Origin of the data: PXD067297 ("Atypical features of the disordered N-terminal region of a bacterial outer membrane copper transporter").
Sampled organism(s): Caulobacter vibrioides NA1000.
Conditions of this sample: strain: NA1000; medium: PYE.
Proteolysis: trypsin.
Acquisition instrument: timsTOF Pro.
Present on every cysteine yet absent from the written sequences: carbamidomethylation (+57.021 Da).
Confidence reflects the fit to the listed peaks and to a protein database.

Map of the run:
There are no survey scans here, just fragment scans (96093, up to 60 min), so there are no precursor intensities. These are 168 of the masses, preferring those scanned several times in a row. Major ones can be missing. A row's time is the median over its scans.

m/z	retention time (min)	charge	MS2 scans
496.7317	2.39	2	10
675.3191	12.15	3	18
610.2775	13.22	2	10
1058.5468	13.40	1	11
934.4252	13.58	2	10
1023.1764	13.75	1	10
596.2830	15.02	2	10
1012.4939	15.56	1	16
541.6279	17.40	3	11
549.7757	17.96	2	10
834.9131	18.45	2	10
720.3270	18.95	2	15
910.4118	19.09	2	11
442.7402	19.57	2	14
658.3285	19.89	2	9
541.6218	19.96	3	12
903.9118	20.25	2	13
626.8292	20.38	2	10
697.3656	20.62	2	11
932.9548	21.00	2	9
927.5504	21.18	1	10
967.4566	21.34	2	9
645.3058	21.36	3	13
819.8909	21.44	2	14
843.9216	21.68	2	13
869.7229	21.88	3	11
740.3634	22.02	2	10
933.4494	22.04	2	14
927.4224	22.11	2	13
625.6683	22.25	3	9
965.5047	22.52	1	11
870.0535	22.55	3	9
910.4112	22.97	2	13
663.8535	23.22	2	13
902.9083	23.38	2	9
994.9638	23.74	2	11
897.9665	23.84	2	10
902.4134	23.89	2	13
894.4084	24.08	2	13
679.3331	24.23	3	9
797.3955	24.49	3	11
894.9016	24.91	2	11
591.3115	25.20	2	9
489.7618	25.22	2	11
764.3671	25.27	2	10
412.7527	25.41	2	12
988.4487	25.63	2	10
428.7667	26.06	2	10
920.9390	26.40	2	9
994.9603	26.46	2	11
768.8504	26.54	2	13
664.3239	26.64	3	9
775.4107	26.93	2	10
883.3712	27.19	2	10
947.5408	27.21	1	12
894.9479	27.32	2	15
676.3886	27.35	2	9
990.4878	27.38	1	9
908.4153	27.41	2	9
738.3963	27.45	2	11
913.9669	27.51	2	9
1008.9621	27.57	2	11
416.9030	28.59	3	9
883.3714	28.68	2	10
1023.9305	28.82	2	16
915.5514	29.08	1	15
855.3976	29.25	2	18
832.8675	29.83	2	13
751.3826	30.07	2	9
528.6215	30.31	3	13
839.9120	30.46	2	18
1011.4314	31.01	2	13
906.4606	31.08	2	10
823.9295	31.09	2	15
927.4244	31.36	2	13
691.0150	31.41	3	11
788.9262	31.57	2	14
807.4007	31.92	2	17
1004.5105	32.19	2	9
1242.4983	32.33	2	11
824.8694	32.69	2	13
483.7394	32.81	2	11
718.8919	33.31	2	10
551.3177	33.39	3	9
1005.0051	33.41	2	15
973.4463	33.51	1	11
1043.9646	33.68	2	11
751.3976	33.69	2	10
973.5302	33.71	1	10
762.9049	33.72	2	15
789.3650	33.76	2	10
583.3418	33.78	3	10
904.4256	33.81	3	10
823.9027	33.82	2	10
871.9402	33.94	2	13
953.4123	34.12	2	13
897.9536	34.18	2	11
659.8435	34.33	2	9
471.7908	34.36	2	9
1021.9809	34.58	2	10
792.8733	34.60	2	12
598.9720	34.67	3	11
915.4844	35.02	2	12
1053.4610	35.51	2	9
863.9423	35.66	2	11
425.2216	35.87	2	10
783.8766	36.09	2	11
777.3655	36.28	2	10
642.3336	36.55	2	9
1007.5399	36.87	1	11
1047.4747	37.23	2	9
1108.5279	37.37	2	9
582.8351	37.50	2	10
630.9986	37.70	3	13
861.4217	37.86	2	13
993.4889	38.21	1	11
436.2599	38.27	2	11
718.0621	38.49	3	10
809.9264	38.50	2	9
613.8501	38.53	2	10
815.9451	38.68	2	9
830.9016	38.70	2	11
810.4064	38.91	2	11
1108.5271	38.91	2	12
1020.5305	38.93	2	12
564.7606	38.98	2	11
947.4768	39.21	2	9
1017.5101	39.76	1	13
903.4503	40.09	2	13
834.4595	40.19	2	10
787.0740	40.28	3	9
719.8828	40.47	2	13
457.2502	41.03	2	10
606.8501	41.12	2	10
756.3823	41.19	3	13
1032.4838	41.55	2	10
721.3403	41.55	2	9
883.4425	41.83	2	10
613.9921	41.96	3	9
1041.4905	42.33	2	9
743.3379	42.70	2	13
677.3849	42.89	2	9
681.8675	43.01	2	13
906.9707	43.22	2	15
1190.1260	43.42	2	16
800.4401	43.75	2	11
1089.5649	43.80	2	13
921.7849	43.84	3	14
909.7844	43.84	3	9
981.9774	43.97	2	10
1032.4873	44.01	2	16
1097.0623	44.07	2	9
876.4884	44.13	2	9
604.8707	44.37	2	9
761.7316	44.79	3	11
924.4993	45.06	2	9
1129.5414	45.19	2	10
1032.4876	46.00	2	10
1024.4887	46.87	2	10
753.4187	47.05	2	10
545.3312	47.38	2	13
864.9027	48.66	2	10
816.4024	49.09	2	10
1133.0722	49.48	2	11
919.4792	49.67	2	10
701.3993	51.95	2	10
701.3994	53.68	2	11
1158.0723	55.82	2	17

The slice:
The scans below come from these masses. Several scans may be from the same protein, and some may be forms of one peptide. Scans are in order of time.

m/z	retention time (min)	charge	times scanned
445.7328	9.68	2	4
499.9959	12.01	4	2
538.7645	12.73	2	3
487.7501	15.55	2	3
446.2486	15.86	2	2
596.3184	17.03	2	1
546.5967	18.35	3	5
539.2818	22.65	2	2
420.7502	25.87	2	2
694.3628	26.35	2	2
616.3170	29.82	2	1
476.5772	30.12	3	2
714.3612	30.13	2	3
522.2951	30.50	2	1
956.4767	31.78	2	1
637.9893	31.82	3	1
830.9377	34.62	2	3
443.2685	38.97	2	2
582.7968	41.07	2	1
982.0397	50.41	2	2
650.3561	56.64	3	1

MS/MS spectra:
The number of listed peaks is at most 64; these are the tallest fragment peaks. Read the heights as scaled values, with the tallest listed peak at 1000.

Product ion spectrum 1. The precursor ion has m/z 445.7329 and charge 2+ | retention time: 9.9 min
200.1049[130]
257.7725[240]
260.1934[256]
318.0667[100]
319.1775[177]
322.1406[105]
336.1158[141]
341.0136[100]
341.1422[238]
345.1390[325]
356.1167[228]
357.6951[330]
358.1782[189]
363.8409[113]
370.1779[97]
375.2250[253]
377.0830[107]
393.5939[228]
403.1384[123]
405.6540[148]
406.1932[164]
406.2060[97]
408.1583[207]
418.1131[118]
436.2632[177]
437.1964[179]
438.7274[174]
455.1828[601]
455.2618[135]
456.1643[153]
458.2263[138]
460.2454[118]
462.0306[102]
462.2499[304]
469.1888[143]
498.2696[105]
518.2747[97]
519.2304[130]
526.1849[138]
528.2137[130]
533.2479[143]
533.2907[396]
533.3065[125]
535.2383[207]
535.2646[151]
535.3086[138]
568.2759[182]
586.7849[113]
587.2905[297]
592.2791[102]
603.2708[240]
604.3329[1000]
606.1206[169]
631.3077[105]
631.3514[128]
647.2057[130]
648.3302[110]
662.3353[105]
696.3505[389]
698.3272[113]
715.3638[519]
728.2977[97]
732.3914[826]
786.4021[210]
Matched peaks: 260.1934 -> y2 | 375.2250 -> y3 | 462.2499 -> y4 | 533.2907 -> y5 | 604.3329 -> y6 | 732.3914 -> y7 | 358.1782 -> b4 | 715.3638 -> y7-NH3 | 357.6951 -> y7-H2O++ | 786.4021 -> y8-NH3 | 341.1422 -> b4-NH3 | 345.1390 -> int AASD
Leading candidate: SAQAASDIK
Chance of being right: 99%
Protein: Methyl-accepting chemotaxis protein (CCNA_02402, A0A0H3CAJ9)

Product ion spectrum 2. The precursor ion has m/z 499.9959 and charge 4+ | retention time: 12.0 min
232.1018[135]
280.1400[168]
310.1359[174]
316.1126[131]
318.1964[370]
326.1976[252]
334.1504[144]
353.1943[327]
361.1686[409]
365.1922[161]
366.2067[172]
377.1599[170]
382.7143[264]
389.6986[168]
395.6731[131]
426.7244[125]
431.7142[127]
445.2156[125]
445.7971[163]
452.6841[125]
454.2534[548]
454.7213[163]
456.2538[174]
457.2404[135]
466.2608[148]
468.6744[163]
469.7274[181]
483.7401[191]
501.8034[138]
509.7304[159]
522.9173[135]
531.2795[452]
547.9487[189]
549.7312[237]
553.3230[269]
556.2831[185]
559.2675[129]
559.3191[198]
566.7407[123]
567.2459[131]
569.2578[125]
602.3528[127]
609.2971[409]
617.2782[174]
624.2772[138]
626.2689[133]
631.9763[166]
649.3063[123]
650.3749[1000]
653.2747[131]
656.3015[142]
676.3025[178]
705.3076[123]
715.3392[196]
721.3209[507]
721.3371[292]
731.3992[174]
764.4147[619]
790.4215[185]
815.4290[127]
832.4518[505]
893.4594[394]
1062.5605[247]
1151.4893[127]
Matched peaks: 454.2534 -> y4 | 553.3230 -> y5 | 650.3749 -> y6 | 764.4147 -> y7 | 382.7143 -> y7++ | 893.4594 -> y8 | 531.2795 -> y10++ | 617.2782 -> b11++ | 715.3392 -> y13-NH3++ | 395.6731 -> b7-H2O++ | 280.1400 -> int HAA
Leading candidate: SQPTHQEQPAENPVHAAR
Chance of being right: 90%
Protein: Methyl-accepting chemotaxis protein (CCNA_02402, A0A0H3CAJ9)

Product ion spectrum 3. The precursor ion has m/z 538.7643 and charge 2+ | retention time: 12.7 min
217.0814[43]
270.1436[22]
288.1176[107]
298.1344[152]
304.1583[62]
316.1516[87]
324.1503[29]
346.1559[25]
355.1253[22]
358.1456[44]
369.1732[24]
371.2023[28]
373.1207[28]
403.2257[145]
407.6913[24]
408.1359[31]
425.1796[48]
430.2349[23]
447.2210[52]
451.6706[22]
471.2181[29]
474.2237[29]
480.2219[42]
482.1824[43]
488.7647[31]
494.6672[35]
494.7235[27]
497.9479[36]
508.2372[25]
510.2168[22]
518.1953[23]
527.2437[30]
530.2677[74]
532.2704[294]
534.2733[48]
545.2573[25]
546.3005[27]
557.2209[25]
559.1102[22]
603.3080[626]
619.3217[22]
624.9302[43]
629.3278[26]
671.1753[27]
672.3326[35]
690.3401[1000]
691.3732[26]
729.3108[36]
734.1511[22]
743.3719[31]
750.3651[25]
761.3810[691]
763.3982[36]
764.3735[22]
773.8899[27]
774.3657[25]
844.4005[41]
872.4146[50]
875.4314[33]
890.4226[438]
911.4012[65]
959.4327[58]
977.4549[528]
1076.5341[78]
Matched peaks: 304.1583 -> y2 | 403.2257 -> y3 | 532.2704 -> y4 | 603.3080 -> y5 | 690.3401 -> y6 | 761.3810 -> y7 | 890.4226 -> y8 | 977.4549 -> y9 | 316.1516 -> b3 | 474.2237 -> b5 | 545.2573 -> b6 | 672.3326 -> y6-H2O | 743.3719 -> y7-H2O | 872.4146 -> y8-H2O | 959.4327 -> y9-H2O | 480.2219 -> y9-H2O++ | 298.1344 -> b3-H2O | 369.1732 -> b4-H2O | 527.2437 -> b6-H2O | 217.0814 -> int SE | 288.1176 -> int SEA
Leading candidate: VSEASAEVER
Chance of being right: 99%
Protein: Methyl-accepting chemotaxis protein (CCNA_02402, A0A0H3CAJ9)

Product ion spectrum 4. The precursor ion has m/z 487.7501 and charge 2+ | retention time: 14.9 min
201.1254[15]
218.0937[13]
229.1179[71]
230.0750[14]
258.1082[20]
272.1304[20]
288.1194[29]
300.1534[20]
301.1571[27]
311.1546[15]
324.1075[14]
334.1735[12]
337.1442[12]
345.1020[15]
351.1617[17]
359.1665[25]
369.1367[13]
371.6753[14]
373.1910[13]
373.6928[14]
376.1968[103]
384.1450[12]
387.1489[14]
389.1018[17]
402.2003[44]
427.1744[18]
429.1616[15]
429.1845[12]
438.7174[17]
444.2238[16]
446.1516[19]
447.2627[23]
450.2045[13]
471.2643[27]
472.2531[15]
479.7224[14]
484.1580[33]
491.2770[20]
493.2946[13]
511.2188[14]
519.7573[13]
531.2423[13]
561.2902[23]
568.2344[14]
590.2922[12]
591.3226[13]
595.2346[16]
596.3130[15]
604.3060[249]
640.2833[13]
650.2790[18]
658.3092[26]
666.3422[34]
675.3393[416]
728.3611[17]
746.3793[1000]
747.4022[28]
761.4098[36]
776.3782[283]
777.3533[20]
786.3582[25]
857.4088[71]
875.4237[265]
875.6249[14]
Matched peaks: 376.1968 -> y3 | 604.3060 -> y5 | 675.3393 -> y6 | 746.3793 -> y7 | 373.6928 -> y7++ | 875.4237 -> y8 | 229.1179 -> b2 | 300.1534 -> b3 | 272.1304 -> y2-NH3 | 359.1665 -> y3-NH3 | 471.2643 -> y4-H2O | 472.2531 -> y4-NH3 | 658.3092 -> y6-NH3 | 728.3611 -> y7-H2O | 857.4088 -> y8-H2O | 201.1254 -> a2 | 258.1082 -> int AAD | 387.1489 -> int EAAD
Leading candidate: VEAADLSNR
Chance of being right: 99%
Protein: Methyl-accepting chemotaxis protein (CCNA_02402, A0A0H3CAJ9)

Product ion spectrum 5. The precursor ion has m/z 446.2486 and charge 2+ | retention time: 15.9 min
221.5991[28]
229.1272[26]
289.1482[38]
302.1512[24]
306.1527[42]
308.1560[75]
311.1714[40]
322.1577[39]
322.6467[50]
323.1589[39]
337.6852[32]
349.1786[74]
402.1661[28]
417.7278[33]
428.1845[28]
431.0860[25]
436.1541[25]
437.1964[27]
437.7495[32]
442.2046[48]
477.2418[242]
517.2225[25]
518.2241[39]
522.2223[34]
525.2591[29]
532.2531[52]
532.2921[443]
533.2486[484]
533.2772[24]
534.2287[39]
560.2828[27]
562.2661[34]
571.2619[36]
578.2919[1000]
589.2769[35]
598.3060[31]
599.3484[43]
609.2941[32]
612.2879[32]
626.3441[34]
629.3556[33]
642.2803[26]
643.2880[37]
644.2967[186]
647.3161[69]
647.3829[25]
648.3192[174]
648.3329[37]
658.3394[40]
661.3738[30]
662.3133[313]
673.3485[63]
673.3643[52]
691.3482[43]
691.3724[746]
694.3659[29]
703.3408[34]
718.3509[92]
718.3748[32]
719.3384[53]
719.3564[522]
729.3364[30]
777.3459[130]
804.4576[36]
Matched peaks: 349.1786 -> y3 | 477.2418 -> y4 | 578.2919 -> y5 | 691.3724 -> y6 | 804.4576 -> y7 | 560.2828 -> y5-H2O | 673.3643 -> y6-H2O
Leading candidate: SLITQSSR
Chance of being right: 99%
Protein: Methyl-accepting chemotaxis protein (CCNA_02402, A0A0H3CAJ9)

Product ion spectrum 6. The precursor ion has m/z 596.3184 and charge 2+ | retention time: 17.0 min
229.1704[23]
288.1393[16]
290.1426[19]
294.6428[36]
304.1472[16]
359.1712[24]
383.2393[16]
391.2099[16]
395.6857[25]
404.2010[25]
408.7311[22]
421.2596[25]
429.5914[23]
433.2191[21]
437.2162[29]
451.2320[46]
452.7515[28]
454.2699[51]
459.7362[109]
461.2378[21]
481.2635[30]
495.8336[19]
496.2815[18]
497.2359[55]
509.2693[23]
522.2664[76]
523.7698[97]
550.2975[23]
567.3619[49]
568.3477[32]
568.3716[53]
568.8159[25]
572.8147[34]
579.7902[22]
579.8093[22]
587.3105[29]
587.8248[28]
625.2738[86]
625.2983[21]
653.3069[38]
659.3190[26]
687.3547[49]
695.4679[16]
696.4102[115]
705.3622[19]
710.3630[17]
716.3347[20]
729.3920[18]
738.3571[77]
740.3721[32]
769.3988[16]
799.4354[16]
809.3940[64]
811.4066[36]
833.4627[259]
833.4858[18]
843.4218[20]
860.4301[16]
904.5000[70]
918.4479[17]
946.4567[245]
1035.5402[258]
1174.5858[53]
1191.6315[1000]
Matched peaks: 383.2393 -> y3 | 454.2699 -> y4 | 567.3619 -> y5 | 696.4102 -> y6 | 833.4627 -> y7 | 904.5000 -> y8 | 452.7515 -> y8++ | 1035.5402 -> y9 | 288.1393 -> b3 | 359.1712 -> b4 | 625.2738 -> b6 | 738.3571 -> b7 | 809.3940 -> b8 | 946.4567 -> b9 | 509.2693 -> y9-H2O++ | 710.3630 -> a7 | 587.3105 -> precursor-H2O++ | 1191.6315 -> precursor | 451.2320 -> int AHEL
Leading candidate: GVMAHELAHVK
Chance of being right: 99%
Protein: Protease HtpX homolog (htpX, B8H051)

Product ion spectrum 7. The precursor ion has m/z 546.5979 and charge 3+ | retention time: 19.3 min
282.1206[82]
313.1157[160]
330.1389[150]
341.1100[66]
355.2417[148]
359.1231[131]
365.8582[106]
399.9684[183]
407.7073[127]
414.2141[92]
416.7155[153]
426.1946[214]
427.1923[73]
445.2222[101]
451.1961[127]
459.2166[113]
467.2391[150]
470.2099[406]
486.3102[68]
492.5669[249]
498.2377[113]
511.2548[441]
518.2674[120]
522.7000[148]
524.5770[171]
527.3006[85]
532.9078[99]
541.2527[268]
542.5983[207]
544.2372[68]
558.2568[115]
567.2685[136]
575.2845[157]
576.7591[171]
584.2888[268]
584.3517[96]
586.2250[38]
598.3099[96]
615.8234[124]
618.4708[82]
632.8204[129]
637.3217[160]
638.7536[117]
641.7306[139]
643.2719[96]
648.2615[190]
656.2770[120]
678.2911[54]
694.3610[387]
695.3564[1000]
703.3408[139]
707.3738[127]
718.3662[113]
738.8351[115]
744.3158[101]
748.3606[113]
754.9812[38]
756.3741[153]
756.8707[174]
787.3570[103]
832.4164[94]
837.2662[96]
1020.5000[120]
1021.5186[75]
Matched peaks: 598.3099 -> y5 | 695.3564 -> y6 | 832.4164 -> y7 | 416.7155 -> y7++ | 467.2391 -> y8++ | 1020.5000 -> y9 | 584.2888 -> y10++ | 407.7073 -> y7-H2O++ | 575.2845 -> y10-H2O++ | 341.1100 -> b4-NH3
Leading candidate: GADNLFSTHPATHNR
Chance of being right: 90%
Protein: Protease HtpX homolog (htpX, B8H051)

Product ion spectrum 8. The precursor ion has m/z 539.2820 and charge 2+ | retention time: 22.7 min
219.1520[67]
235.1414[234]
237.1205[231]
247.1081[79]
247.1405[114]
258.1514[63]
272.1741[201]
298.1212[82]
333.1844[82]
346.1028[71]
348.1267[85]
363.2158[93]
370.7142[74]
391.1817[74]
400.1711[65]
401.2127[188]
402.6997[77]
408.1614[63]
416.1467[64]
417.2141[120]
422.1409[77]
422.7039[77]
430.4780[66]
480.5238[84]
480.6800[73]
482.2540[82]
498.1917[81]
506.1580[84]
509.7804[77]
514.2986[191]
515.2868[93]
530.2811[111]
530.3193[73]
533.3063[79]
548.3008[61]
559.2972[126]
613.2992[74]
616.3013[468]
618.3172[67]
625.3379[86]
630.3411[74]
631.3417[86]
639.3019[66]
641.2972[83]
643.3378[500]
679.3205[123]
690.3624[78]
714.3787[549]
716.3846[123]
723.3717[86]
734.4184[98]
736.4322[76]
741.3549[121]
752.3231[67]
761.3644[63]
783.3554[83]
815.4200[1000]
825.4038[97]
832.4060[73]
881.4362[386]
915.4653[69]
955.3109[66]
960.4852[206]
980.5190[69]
Matched peaks: 272.1741 -> y2 | 401.2127 -> y3 | 514.2986 -> y4 | 643.3378 -> y5 | 714.3787 -> y6 | 815.4200 -> y7 | 625.3379 -> y5-H2O | 960.4852 -> y8-H2O | 417.2141 -> b4-H2O | 235.1414 -> a2 | 530.2811 -> precursor-H2O++
Leading candidate: VYTAEIEPR
Chance of being right: 99%
Protein: AlphaE superfamily protein (CCNA_01673, A0A0H3C9Z8)

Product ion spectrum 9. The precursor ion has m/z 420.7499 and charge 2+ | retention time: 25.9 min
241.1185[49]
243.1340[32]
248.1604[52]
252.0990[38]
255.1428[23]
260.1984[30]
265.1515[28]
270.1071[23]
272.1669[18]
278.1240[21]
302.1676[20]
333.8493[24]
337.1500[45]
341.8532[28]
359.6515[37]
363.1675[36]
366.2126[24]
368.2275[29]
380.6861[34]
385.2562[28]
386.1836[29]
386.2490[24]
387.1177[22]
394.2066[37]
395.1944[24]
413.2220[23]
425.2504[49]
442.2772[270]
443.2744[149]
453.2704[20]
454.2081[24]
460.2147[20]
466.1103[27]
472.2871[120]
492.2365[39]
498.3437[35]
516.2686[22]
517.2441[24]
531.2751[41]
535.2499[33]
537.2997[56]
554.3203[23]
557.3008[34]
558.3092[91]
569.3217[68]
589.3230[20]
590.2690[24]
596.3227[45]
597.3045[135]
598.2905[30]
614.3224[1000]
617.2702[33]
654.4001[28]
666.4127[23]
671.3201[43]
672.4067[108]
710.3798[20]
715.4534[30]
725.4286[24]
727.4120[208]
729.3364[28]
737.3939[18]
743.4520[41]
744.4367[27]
Matched peaks: 385.2562 -> y3 | 442.2772 -> y4 | 557.3008 -> y5 | 614.3224 -> y6 | 727.4120 -> y7 | 368.2275 -> y3-NH3 | 425.2504 -> y4-NH3 | 596.3227 -> y6-H2O | 597.3045 -> y6-NH3 | 710.3798 -> y7-NH3 | 270.1071 -> int DGP
Leading candidate: LIGDGPLR
Chance of being right: 99%
Protein: Type II secretion system protein N (CCNA_00182, A0A0H3C3Z1)

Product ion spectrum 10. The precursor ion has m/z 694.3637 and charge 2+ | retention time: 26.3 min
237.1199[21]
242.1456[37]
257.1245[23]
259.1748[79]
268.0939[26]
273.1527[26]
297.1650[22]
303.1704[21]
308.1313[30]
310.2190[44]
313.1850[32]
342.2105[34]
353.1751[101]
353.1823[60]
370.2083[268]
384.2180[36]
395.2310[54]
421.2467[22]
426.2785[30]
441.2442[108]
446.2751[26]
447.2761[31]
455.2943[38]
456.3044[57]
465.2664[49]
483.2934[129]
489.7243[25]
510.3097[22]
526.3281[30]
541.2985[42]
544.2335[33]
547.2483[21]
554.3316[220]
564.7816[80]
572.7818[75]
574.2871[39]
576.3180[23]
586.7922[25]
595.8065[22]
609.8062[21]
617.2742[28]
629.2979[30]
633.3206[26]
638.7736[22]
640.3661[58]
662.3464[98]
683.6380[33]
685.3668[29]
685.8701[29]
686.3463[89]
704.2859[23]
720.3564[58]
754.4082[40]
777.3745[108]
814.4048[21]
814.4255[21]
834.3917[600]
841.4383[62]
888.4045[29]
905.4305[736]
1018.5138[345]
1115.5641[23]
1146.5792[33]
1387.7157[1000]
Matched peaks: 446.2751 -> y4 | 662.3464 -> y6 | 777.3745 -> y7 | 834.3917 -> y8 | 905.4305 -> y9 | 1018.5138 -> y10 | 1146.5792 -> y11 | 242.1456 -> b3 | 370.2083 -> b4 | 483.2934 -> b5 | 554.3316 -> b6 | 342.2105 -> y3-NH3 | 888.4045 -> y9-NH3 | 564.7816 -> y11-H2O++ | 629.2979 -> y13-NH3++ | 353.1823 -> b4-NH3 | 455.2943 -> a5 | 685.3668 -> precursor-H2O++ | 1387.7157 -> precursor | 257.1245 -> int GAQ | 313.1850 -> int AQI | 685.8701 -> precursor-H2O++ isotope
Leading candidate: IGAQIAGDSESLAR
Chance of being right: 99%
Protein: Protease HtpX homolog (htpX, B8H051)

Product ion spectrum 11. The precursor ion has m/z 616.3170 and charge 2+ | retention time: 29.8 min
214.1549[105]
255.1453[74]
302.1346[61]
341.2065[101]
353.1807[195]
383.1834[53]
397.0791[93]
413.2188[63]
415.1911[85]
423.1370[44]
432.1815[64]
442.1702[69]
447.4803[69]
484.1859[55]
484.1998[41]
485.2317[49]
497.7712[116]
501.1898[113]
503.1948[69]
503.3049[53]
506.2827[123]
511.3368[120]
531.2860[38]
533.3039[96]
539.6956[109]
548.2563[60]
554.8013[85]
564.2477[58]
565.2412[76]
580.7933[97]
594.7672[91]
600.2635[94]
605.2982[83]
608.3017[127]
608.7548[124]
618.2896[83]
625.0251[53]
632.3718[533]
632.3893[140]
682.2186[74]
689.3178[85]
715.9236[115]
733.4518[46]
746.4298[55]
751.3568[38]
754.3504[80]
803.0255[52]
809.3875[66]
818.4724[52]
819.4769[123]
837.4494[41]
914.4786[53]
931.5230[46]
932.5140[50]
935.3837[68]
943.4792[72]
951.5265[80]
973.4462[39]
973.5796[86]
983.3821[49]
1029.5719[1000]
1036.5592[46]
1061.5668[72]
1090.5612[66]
Matched peaks: 533.3039 -> y5 | 632.3718 -> y6 | 818.4724 -> y8 | 932.5140 -> y9 | 1029.5719 -> y10 | 501.1898 -> b5 | 600.2635 -> b6 | 506.2827 -> y10-H2O++
Leading candidate: SDPNSVVSSLAR
Chance of being right: 99%
Protein: AlphaE superfamily protein (CCNA_01673, A0A0H3C9Z8)

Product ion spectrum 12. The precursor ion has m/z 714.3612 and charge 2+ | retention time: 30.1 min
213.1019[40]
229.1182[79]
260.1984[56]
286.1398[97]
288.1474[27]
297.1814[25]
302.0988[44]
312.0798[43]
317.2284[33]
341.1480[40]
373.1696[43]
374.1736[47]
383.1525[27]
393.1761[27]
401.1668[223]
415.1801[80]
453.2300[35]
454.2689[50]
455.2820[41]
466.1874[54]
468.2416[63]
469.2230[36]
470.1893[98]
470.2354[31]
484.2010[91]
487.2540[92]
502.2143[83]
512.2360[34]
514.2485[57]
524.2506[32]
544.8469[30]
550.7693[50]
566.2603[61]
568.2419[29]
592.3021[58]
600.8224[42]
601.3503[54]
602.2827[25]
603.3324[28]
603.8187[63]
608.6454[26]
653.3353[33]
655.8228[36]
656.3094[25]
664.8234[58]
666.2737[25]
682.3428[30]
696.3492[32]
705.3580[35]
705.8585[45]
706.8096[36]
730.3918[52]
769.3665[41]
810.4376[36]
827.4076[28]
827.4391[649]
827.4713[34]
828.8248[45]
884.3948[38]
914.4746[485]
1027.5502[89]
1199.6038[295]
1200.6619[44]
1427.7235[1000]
Matched peaks: 260.1984 -> y2 | 454.2689 -> y4 | 601.3503 -> y5 | 730.3918 -> y6 | 827.4391 -> y7 | 914.4746 -> y8 | 1027.5502 -> y9 | 1199.6038 -> y11 | 664.8234 -> y12++ | 229.1182 -> b2 | 286.1398 -> b3 | 401.1668 -> b4 | 514.2485 -> b5 | 655.8228 -> y12-H2O++ | 656.3094 -> y12-NH3++ | 383.1525 -> b4-H2O | 373.1696 -> a4 | 705.3580 -> precursor-H2O++ | 705.8585 -> precursor-NH3++ | 1427.7235 -> precursor | 302.0988 -> int EGD | 374.1736 -> int PEF | 415.1801 -> int EGDL
Leading candidate: VEGDLSPEFHGLK
Chance of being right: 99%
Protein: Methyl-accepting chemotaxis protein (CCNA_02402, A0A0H3CAJ9)

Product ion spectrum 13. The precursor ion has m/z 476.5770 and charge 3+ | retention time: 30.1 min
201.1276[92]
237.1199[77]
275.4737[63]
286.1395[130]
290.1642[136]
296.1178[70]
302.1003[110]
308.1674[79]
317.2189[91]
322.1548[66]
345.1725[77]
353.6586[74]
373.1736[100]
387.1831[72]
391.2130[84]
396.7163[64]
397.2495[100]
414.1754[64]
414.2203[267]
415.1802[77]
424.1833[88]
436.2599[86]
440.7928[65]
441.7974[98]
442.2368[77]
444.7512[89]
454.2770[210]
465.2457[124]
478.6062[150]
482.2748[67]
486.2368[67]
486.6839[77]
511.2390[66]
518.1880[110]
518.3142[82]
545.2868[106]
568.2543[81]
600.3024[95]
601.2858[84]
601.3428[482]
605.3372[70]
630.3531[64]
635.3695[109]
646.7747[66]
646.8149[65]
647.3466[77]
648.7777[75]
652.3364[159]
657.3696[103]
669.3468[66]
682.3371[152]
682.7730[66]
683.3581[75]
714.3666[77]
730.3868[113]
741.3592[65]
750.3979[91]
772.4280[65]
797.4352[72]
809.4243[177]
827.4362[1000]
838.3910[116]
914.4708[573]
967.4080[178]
The same neutral mass as scan 12, at another charge and at about the same time. Shared peaks include that scan's b3, y4, y5, y6, y7 and y8.
Matched peaks: 317.2189 -> y3 | 454.2770 -> y4 | 601.3428 -> y5 | 730.3868 -> y6 | 827.4362 -> y7 | 414.2203 -> y7++ | 914.4708 -> y8 | 600.3024 -> y11++ | 286.1395 -> b3 | 601.2858 -> b6 | 809.4243 -> y7-H2O | 302.1003 -> int EGD | 373.1736 -> int GDLS | 414.1754 -> int EFH | 415.1802 -> int EGDL | 568.2543 -> int PEFHG
Leading candidate: VEGDLSPEFHGLK
Chance of being right: 99%
Protein: Methyl-accepting chemotaxis protein (CCNA_02402, A0A0H3CAJ9)

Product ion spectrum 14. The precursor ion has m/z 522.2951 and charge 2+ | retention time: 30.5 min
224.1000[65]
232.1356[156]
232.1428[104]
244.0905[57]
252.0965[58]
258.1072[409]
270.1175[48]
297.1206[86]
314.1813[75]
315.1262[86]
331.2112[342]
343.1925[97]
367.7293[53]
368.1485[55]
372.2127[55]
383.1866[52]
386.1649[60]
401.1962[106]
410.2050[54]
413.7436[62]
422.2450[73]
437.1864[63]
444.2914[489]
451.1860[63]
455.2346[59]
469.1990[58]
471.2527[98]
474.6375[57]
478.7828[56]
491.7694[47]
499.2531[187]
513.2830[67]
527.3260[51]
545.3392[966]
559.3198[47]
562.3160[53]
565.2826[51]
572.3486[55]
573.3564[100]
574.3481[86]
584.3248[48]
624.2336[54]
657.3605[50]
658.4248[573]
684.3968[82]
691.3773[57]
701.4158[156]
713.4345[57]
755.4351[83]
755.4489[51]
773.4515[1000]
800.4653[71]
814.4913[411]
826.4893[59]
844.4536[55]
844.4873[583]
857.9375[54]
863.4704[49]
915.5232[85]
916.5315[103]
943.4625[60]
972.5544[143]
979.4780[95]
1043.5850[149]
Matched peaks: 232.1428 -> y2 | 331.2112 -> y3 | 444.2914 -> y4 | 545.3392 -> y5 | 658.4248 -> y6 | 773.4515 -> y7 | 844.4873 -> y8 | 915.5232 -> y9 | 972.5544 -> y10 | 386.1649 -> b5 | 499.2531 -> b6 | 314.1813 -> y3-NH3 | 527.3260 -> y5-H2O | 755.4351 -> y7-H2O | 826.4893 -> y8-H2O | 413.7436 -> y8-H2O++ | 471.2527 -> a6 | 513.2830 -> precursor-H2O++ | 1043.5850 -> precursor | 258.1072 -> int AAD
Leading candidate: AGAADLTLVGR
Chance of being right: 99%
Protein: Type II secretion system protein N (CCNA_00182, A0A0H3C3Z1)

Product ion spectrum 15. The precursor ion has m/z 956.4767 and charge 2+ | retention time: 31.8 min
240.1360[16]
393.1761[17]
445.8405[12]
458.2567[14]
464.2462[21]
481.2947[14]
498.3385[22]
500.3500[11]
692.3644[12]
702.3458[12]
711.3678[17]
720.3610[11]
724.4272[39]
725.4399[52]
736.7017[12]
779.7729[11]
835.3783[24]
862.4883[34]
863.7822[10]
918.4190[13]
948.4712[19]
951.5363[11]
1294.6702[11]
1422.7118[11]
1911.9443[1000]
Matched peaks: 498.3385 -> y4 | 724.4272 -> y6 | 393.1761 -> b4 | 720.3610 -> b7 | 835.3783 -> b8 | 702.3458 -> b7-H2O | 692.3644 -> a7 | 1911.9443 -> precursor
Leading candidate: TYGAVEVDESHPEPLIR
Chance of being right: 90%
Protein: Protease HtpX homolog (htpX, B8H051)

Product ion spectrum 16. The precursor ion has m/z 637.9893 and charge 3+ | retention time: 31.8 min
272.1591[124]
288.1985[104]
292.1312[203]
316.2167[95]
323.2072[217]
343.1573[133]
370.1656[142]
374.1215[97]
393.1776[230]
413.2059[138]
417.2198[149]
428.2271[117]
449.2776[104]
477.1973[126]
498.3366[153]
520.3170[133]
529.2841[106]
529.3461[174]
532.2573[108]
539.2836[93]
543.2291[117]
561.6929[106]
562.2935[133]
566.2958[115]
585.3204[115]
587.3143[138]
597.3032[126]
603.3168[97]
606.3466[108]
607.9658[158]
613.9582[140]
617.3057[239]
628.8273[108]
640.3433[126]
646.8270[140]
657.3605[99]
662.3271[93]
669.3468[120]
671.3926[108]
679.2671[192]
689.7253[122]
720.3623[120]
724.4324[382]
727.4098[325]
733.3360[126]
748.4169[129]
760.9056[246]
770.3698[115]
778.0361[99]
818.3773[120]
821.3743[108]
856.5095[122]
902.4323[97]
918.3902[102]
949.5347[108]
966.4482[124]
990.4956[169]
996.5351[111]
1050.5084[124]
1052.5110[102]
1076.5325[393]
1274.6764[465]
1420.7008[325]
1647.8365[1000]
The same neutral mass as scan 15, at another charge and at about the same time. Shared peaks include that scan's b4, b7, y4 and y6.
Matched peaks: 288.1985 -> y2 | 498.3366 -> y4 | 724.4324 -> y6 | 539.2836 -> y9++ | 1420.7008 -> y12 | 1647.8365 -> y15 | 393.1776 -> b4 | 720.3623 -> b7
Leading candidate: TYGAVEVDESHPEPLIR
Chance of being right: 99%
Protein: Protease HtpX homolog (htpX, B8H051)

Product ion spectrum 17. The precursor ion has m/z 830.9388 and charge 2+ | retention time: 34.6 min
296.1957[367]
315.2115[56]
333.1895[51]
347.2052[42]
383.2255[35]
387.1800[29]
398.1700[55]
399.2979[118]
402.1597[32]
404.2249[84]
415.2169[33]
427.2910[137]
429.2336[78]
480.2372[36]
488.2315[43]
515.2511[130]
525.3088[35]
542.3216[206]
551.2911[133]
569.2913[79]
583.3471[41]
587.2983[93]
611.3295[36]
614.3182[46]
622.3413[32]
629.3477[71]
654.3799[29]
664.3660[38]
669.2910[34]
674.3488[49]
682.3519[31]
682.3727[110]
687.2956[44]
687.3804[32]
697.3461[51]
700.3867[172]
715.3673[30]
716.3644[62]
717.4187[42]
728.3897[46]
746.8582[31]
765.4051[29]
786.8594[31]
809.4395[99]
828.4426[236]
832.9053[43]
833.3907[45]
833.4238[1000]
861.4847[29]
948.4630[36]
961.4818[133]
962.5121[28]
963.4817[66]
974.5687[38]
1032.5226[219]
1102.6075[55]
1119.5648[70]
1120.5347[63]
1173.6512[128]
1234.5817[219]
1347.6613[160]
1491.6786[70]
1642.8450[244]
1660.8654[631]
Matched peaks: 333.1895 -> y3 | 404.2249 -> y4 | 551.2911 -> y5 | 622.3413 -> y6 | 833.4238 -> y8 | 961.4818 -> y9 | 1032.5226 -> y10 | 1119.5648 -> y11 | 1234.5817 -> y12 | 1347.6613 -> y13 | 674.3488 -> y13++ | 427.2910 -> b4 | 542.3216 -> b5 | 629.3477 -> b6 | 700.3867 -> b7 | 828.4426 -> b8 | 715.3673 -> y14-NH3++ | 296.1957 -> b3-H2O | 611.3295 -> b6-H2O | 682.3727 -> b7-H2O | 399.2979 -> a4 | 1660.8654 -> precursor | 402.1597 -> int DSAQ | 415.2169 -> int VIDS | 429.2336 -> int TVID
Leading candidate: ITVIDSAQPNAFATGR
Chance of being right: 99%
Protein: Protease HtpX homolog (htpX, B8H051)

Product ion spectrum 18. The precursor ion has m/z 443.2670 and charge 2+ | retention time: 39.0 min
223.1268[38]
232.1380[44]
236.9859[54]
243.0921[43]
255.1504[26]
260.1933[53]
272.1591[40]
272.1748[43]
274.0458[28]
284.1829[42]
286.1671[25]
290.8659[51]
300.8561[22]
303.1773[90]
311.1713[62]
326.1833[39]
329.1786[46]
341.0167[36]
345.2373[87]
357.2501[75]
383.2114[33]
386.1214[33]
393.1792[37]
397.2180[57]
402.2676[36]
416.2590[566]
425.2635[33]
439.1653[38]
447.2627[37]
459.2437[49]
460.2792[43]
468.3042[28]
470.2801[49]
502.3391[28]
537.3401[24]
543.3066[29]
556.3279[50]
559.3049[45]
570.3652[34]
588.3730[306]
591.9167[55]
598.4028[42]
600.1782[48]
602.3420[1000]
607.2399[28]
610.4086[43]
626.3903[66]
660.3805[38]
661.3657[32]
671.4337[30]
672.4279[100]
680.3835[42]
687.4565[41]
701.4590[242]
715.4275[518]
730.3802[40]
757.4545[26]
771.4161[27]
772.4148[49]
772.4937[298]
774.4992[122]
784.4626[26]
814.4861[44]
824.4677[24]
Matched peaks: 232.1380 -> y2 | 303.1773 -> y3 | 416.2590 -> y4 | 602.3420 -> y5 | 715.4275 -> y6 | 814.4861 -> y7 | 470.2801 -> b4
Leading candidate: AVLWLAGR
Chance of being right: 99%
Protein: Type II secretion system protein N (CCNA_00182, A0A0H3C3Z1)

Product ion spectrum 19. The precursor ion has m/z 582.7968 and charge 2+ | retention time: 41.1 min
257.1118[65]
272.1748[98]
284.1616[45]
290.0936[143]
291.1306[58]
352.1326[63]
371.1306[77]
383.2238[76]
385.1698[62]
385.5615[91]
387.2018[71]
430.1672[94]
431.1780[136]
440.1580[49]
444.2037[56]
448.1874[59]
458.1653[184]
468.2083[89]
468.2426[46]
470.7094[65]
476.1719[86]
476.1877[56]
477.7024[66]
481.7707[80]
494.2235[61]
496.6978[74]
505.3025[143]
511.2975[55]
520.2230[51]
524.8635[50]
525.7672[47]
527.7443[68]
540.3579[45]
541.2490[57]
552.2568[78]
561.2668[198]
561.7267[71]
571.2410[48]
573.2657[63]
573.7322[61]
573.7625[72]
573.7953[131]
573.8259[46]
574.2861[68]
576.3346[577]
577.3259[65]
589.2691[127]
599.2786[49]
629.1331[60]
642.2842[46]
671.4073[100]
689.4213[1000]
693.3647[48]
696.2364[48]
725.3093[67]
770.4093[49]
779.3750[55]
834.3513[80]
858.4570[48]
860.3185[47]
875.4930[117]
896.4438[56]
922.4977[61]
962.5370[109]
Matched peaks: 505.3025 -> y5 | 576.3346 -> y6 | 689.4213 -> y7 | 875.4930 -> y8 | 962.5370 -> y9 | 481.7707 -> y9++ | 290.0936 -> b3 | 476.1719 -> b4 | 589.2691 -> b5 | 671.4073 -> y7-H2O | 858.4570 -> y8-NH3 | 458.1653 -> b4-H2O | 571.2410 -> b5-H2O | 642.2842 -> b6-H2O | 448.1874 -> a4 | 561.2668 -> a5 | 573.7953 -> precursor-H2O++ | 574.2861 -> precursor-NH3++ | 387.2018 -> int SWL
Leading candidate: SDSWLATLSGK
Chance of being right: 99%
Protein: Type II secretion system protein N (CCNA_00182, A0A0H3C3Z1)

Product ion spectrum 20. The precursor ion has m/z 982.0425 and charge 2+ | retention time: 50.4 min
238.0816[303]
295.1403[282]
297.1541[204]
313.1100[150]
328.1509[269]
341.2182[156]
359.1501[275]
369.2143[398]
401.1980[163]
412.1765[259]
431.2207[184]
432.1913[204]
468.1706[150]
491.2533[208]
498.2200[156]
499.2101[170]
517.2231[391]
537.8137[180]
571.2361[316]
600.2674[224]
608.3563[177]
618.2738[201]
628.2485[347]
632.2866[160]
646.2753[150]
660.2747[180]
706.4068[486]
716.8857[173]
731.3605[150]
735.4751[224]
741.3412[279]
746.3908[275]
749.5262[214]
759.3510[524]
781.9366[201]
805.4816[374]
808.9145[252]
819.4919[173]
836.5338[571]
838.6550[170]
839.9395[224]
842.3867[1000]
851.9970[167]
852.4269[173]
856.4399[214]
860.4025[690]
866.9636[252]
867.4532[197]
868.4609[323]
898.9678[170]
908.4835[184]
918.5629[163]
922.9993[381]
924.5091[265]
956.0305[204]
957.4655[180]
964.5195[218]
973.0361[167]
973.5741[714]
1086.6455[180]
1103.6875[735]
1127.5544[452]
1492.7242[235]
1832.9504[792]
Matched peaks: no ion series assigned
Leading candidate: none found

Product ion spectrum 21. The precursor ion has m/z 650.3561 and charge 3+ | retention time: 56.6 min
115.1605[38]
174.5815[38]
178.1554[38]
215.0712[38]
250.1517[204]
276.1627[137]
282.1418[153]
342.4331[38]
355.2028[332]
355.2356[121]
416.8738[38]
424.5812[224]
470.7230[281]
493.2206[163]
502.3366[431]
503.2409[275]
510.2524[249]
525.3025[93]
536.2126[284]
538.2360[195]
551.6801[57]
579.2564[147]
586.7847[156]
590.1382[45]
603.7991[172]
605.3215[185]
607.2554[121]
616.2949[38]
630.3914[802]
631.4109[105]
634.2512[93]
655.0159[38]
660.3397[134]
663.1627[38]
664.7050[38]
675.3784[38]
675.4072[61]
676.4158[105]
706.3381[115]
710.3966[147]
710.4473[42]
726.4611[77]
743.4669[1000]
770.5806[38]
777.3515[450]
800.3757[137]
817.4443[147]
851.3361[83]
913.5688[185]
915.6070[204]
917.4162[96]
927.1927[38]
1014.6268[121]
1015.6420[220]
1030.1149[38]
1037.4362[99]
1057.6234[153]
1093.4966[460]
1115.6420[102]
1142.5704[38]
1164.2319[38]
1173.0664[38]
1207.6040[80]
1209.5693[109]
Matched peaks: 276.1627 -> y2 | 502.3366 -> y4 | 630.3914 -> y5 | 743.4669 -> y6 | 913.5688 -> y8 | 1014.6268 -> y9 | 536.2126 -> b5 | 607.2554 -> b6 | 777.3515 -> b8 | 1093.4966 -> b12 | 603.7991 -> b13++ | 660.3397 -> b14++ | 726.4611 -> y6-NH3 | 917.4162 -> b10-H2O | 538.2360 -> b12-H2O++ | 579.2564 -> a6 | 355.2356 -> int LLQ
Leading candidate: DPDHAAVAASTGLLQLLTR
Chance of being right: 99%
Protein: Protease HtpX homolog (htpX, B8H051)

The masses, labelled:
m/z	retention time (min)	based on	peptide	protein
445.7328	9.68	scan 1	SAQAASDIK	Methyl-accepting chemotaxis protein (A0A0H3CAJ9)
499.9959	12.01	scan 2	SQPTHQEQPAENPVHAAR	Methyl-accepting chemotaxis protein (A0A0H3CAJ9)
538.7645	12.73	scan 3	VSEASAEVER	Methyl-accepting chemotaxis protein (A0A0H3CAJ9)
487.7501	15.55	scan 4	VEAADLSNR	Methyl-accepting chemotaxis protein (A0A0H3CAJ9)
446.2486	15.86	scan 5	SLITQSSR	Methyl-accepting chemotaxis protein (A0A0H3CAJ9)
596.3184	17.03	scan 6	GVMAHELAHVK	htpX
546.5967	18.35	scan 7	GADNLFSTHPATHNR	htpX
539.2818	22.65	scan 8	VYTAEIEPR	AlphaE superfamily protein (A0A0H3C9Z8)
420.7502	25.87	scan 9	LIGDGPLR	Type II secretion system protein N (A0A0H3C3Z1)
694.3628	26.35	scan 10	IGAQIAGDSESLAR	htpX
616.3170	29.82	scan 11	SDPNSVVSSLAR	AlphaE superfamily protein (A0A0H3C9Z8)
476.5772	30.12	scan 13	VEGDLSPEFHGLK	Methyl-accepting chemotaxis protein (A0A0H3CAJ9)
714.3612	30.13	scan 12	VEGDLSPEFHGLK	Methyl-accepting chemotaxis protein (A0A0H3CAJ9)
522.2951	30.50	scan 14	AGAADLTLVGR	Type II secretion system protein N (A0A0H3C3Z1)
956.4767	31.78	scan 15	TYGAVEVDESHPEPLIR	htpX
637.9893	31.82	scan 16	TYGAVEVDESHPEPLIR	htpX
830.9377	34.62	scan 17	ITVIDSAQPNAFATGR	htpX
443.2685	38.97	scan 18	AVLWLAGR	Type II secretion system protein N (A0A0H3C3Z1)
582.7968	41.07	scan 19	SDSWLATLSGK	Type II secretion system protein N (A0A0H3C3Z1)
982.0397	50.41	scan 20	unknown	-
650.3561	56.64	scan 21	DPDHAAVAASTGLLQLLTR	htpX

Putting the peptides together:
- Scans 1, 2, 3, 4, 5, 12 and 13: 6 peptides of Methyl-accepting chemotaxis protein (CCNA_02402, A0A0H3CAJ9). These scans cover residues 206-218, 295-304, 375-391, 468-476 and 486-503 of its 514 residues.
- Scans 6, 7, 10, 15, 16, 17 and 21: 6 peptides of Protease HtpX homolog (htpX, B8H051). These scans cover residues 55-71, 91-125, 130-140, 215-228 and 265-279 of its 316 residues.
- Scans 8 and 11: 2 peptides of AlphaE superfamily protein (CCNA_01673, A0A0H3C9Z8). These scans cover residues 75-86 and 208-216 of its 315 residues.
- Scans 9, 14, 18 and 19: 4 peptides of Type II secretion system protein N (CCNA_00182, A0A0H3C3Z1). These scans cover residues 93-100, 151-158 and 170-191 of its 238 residues.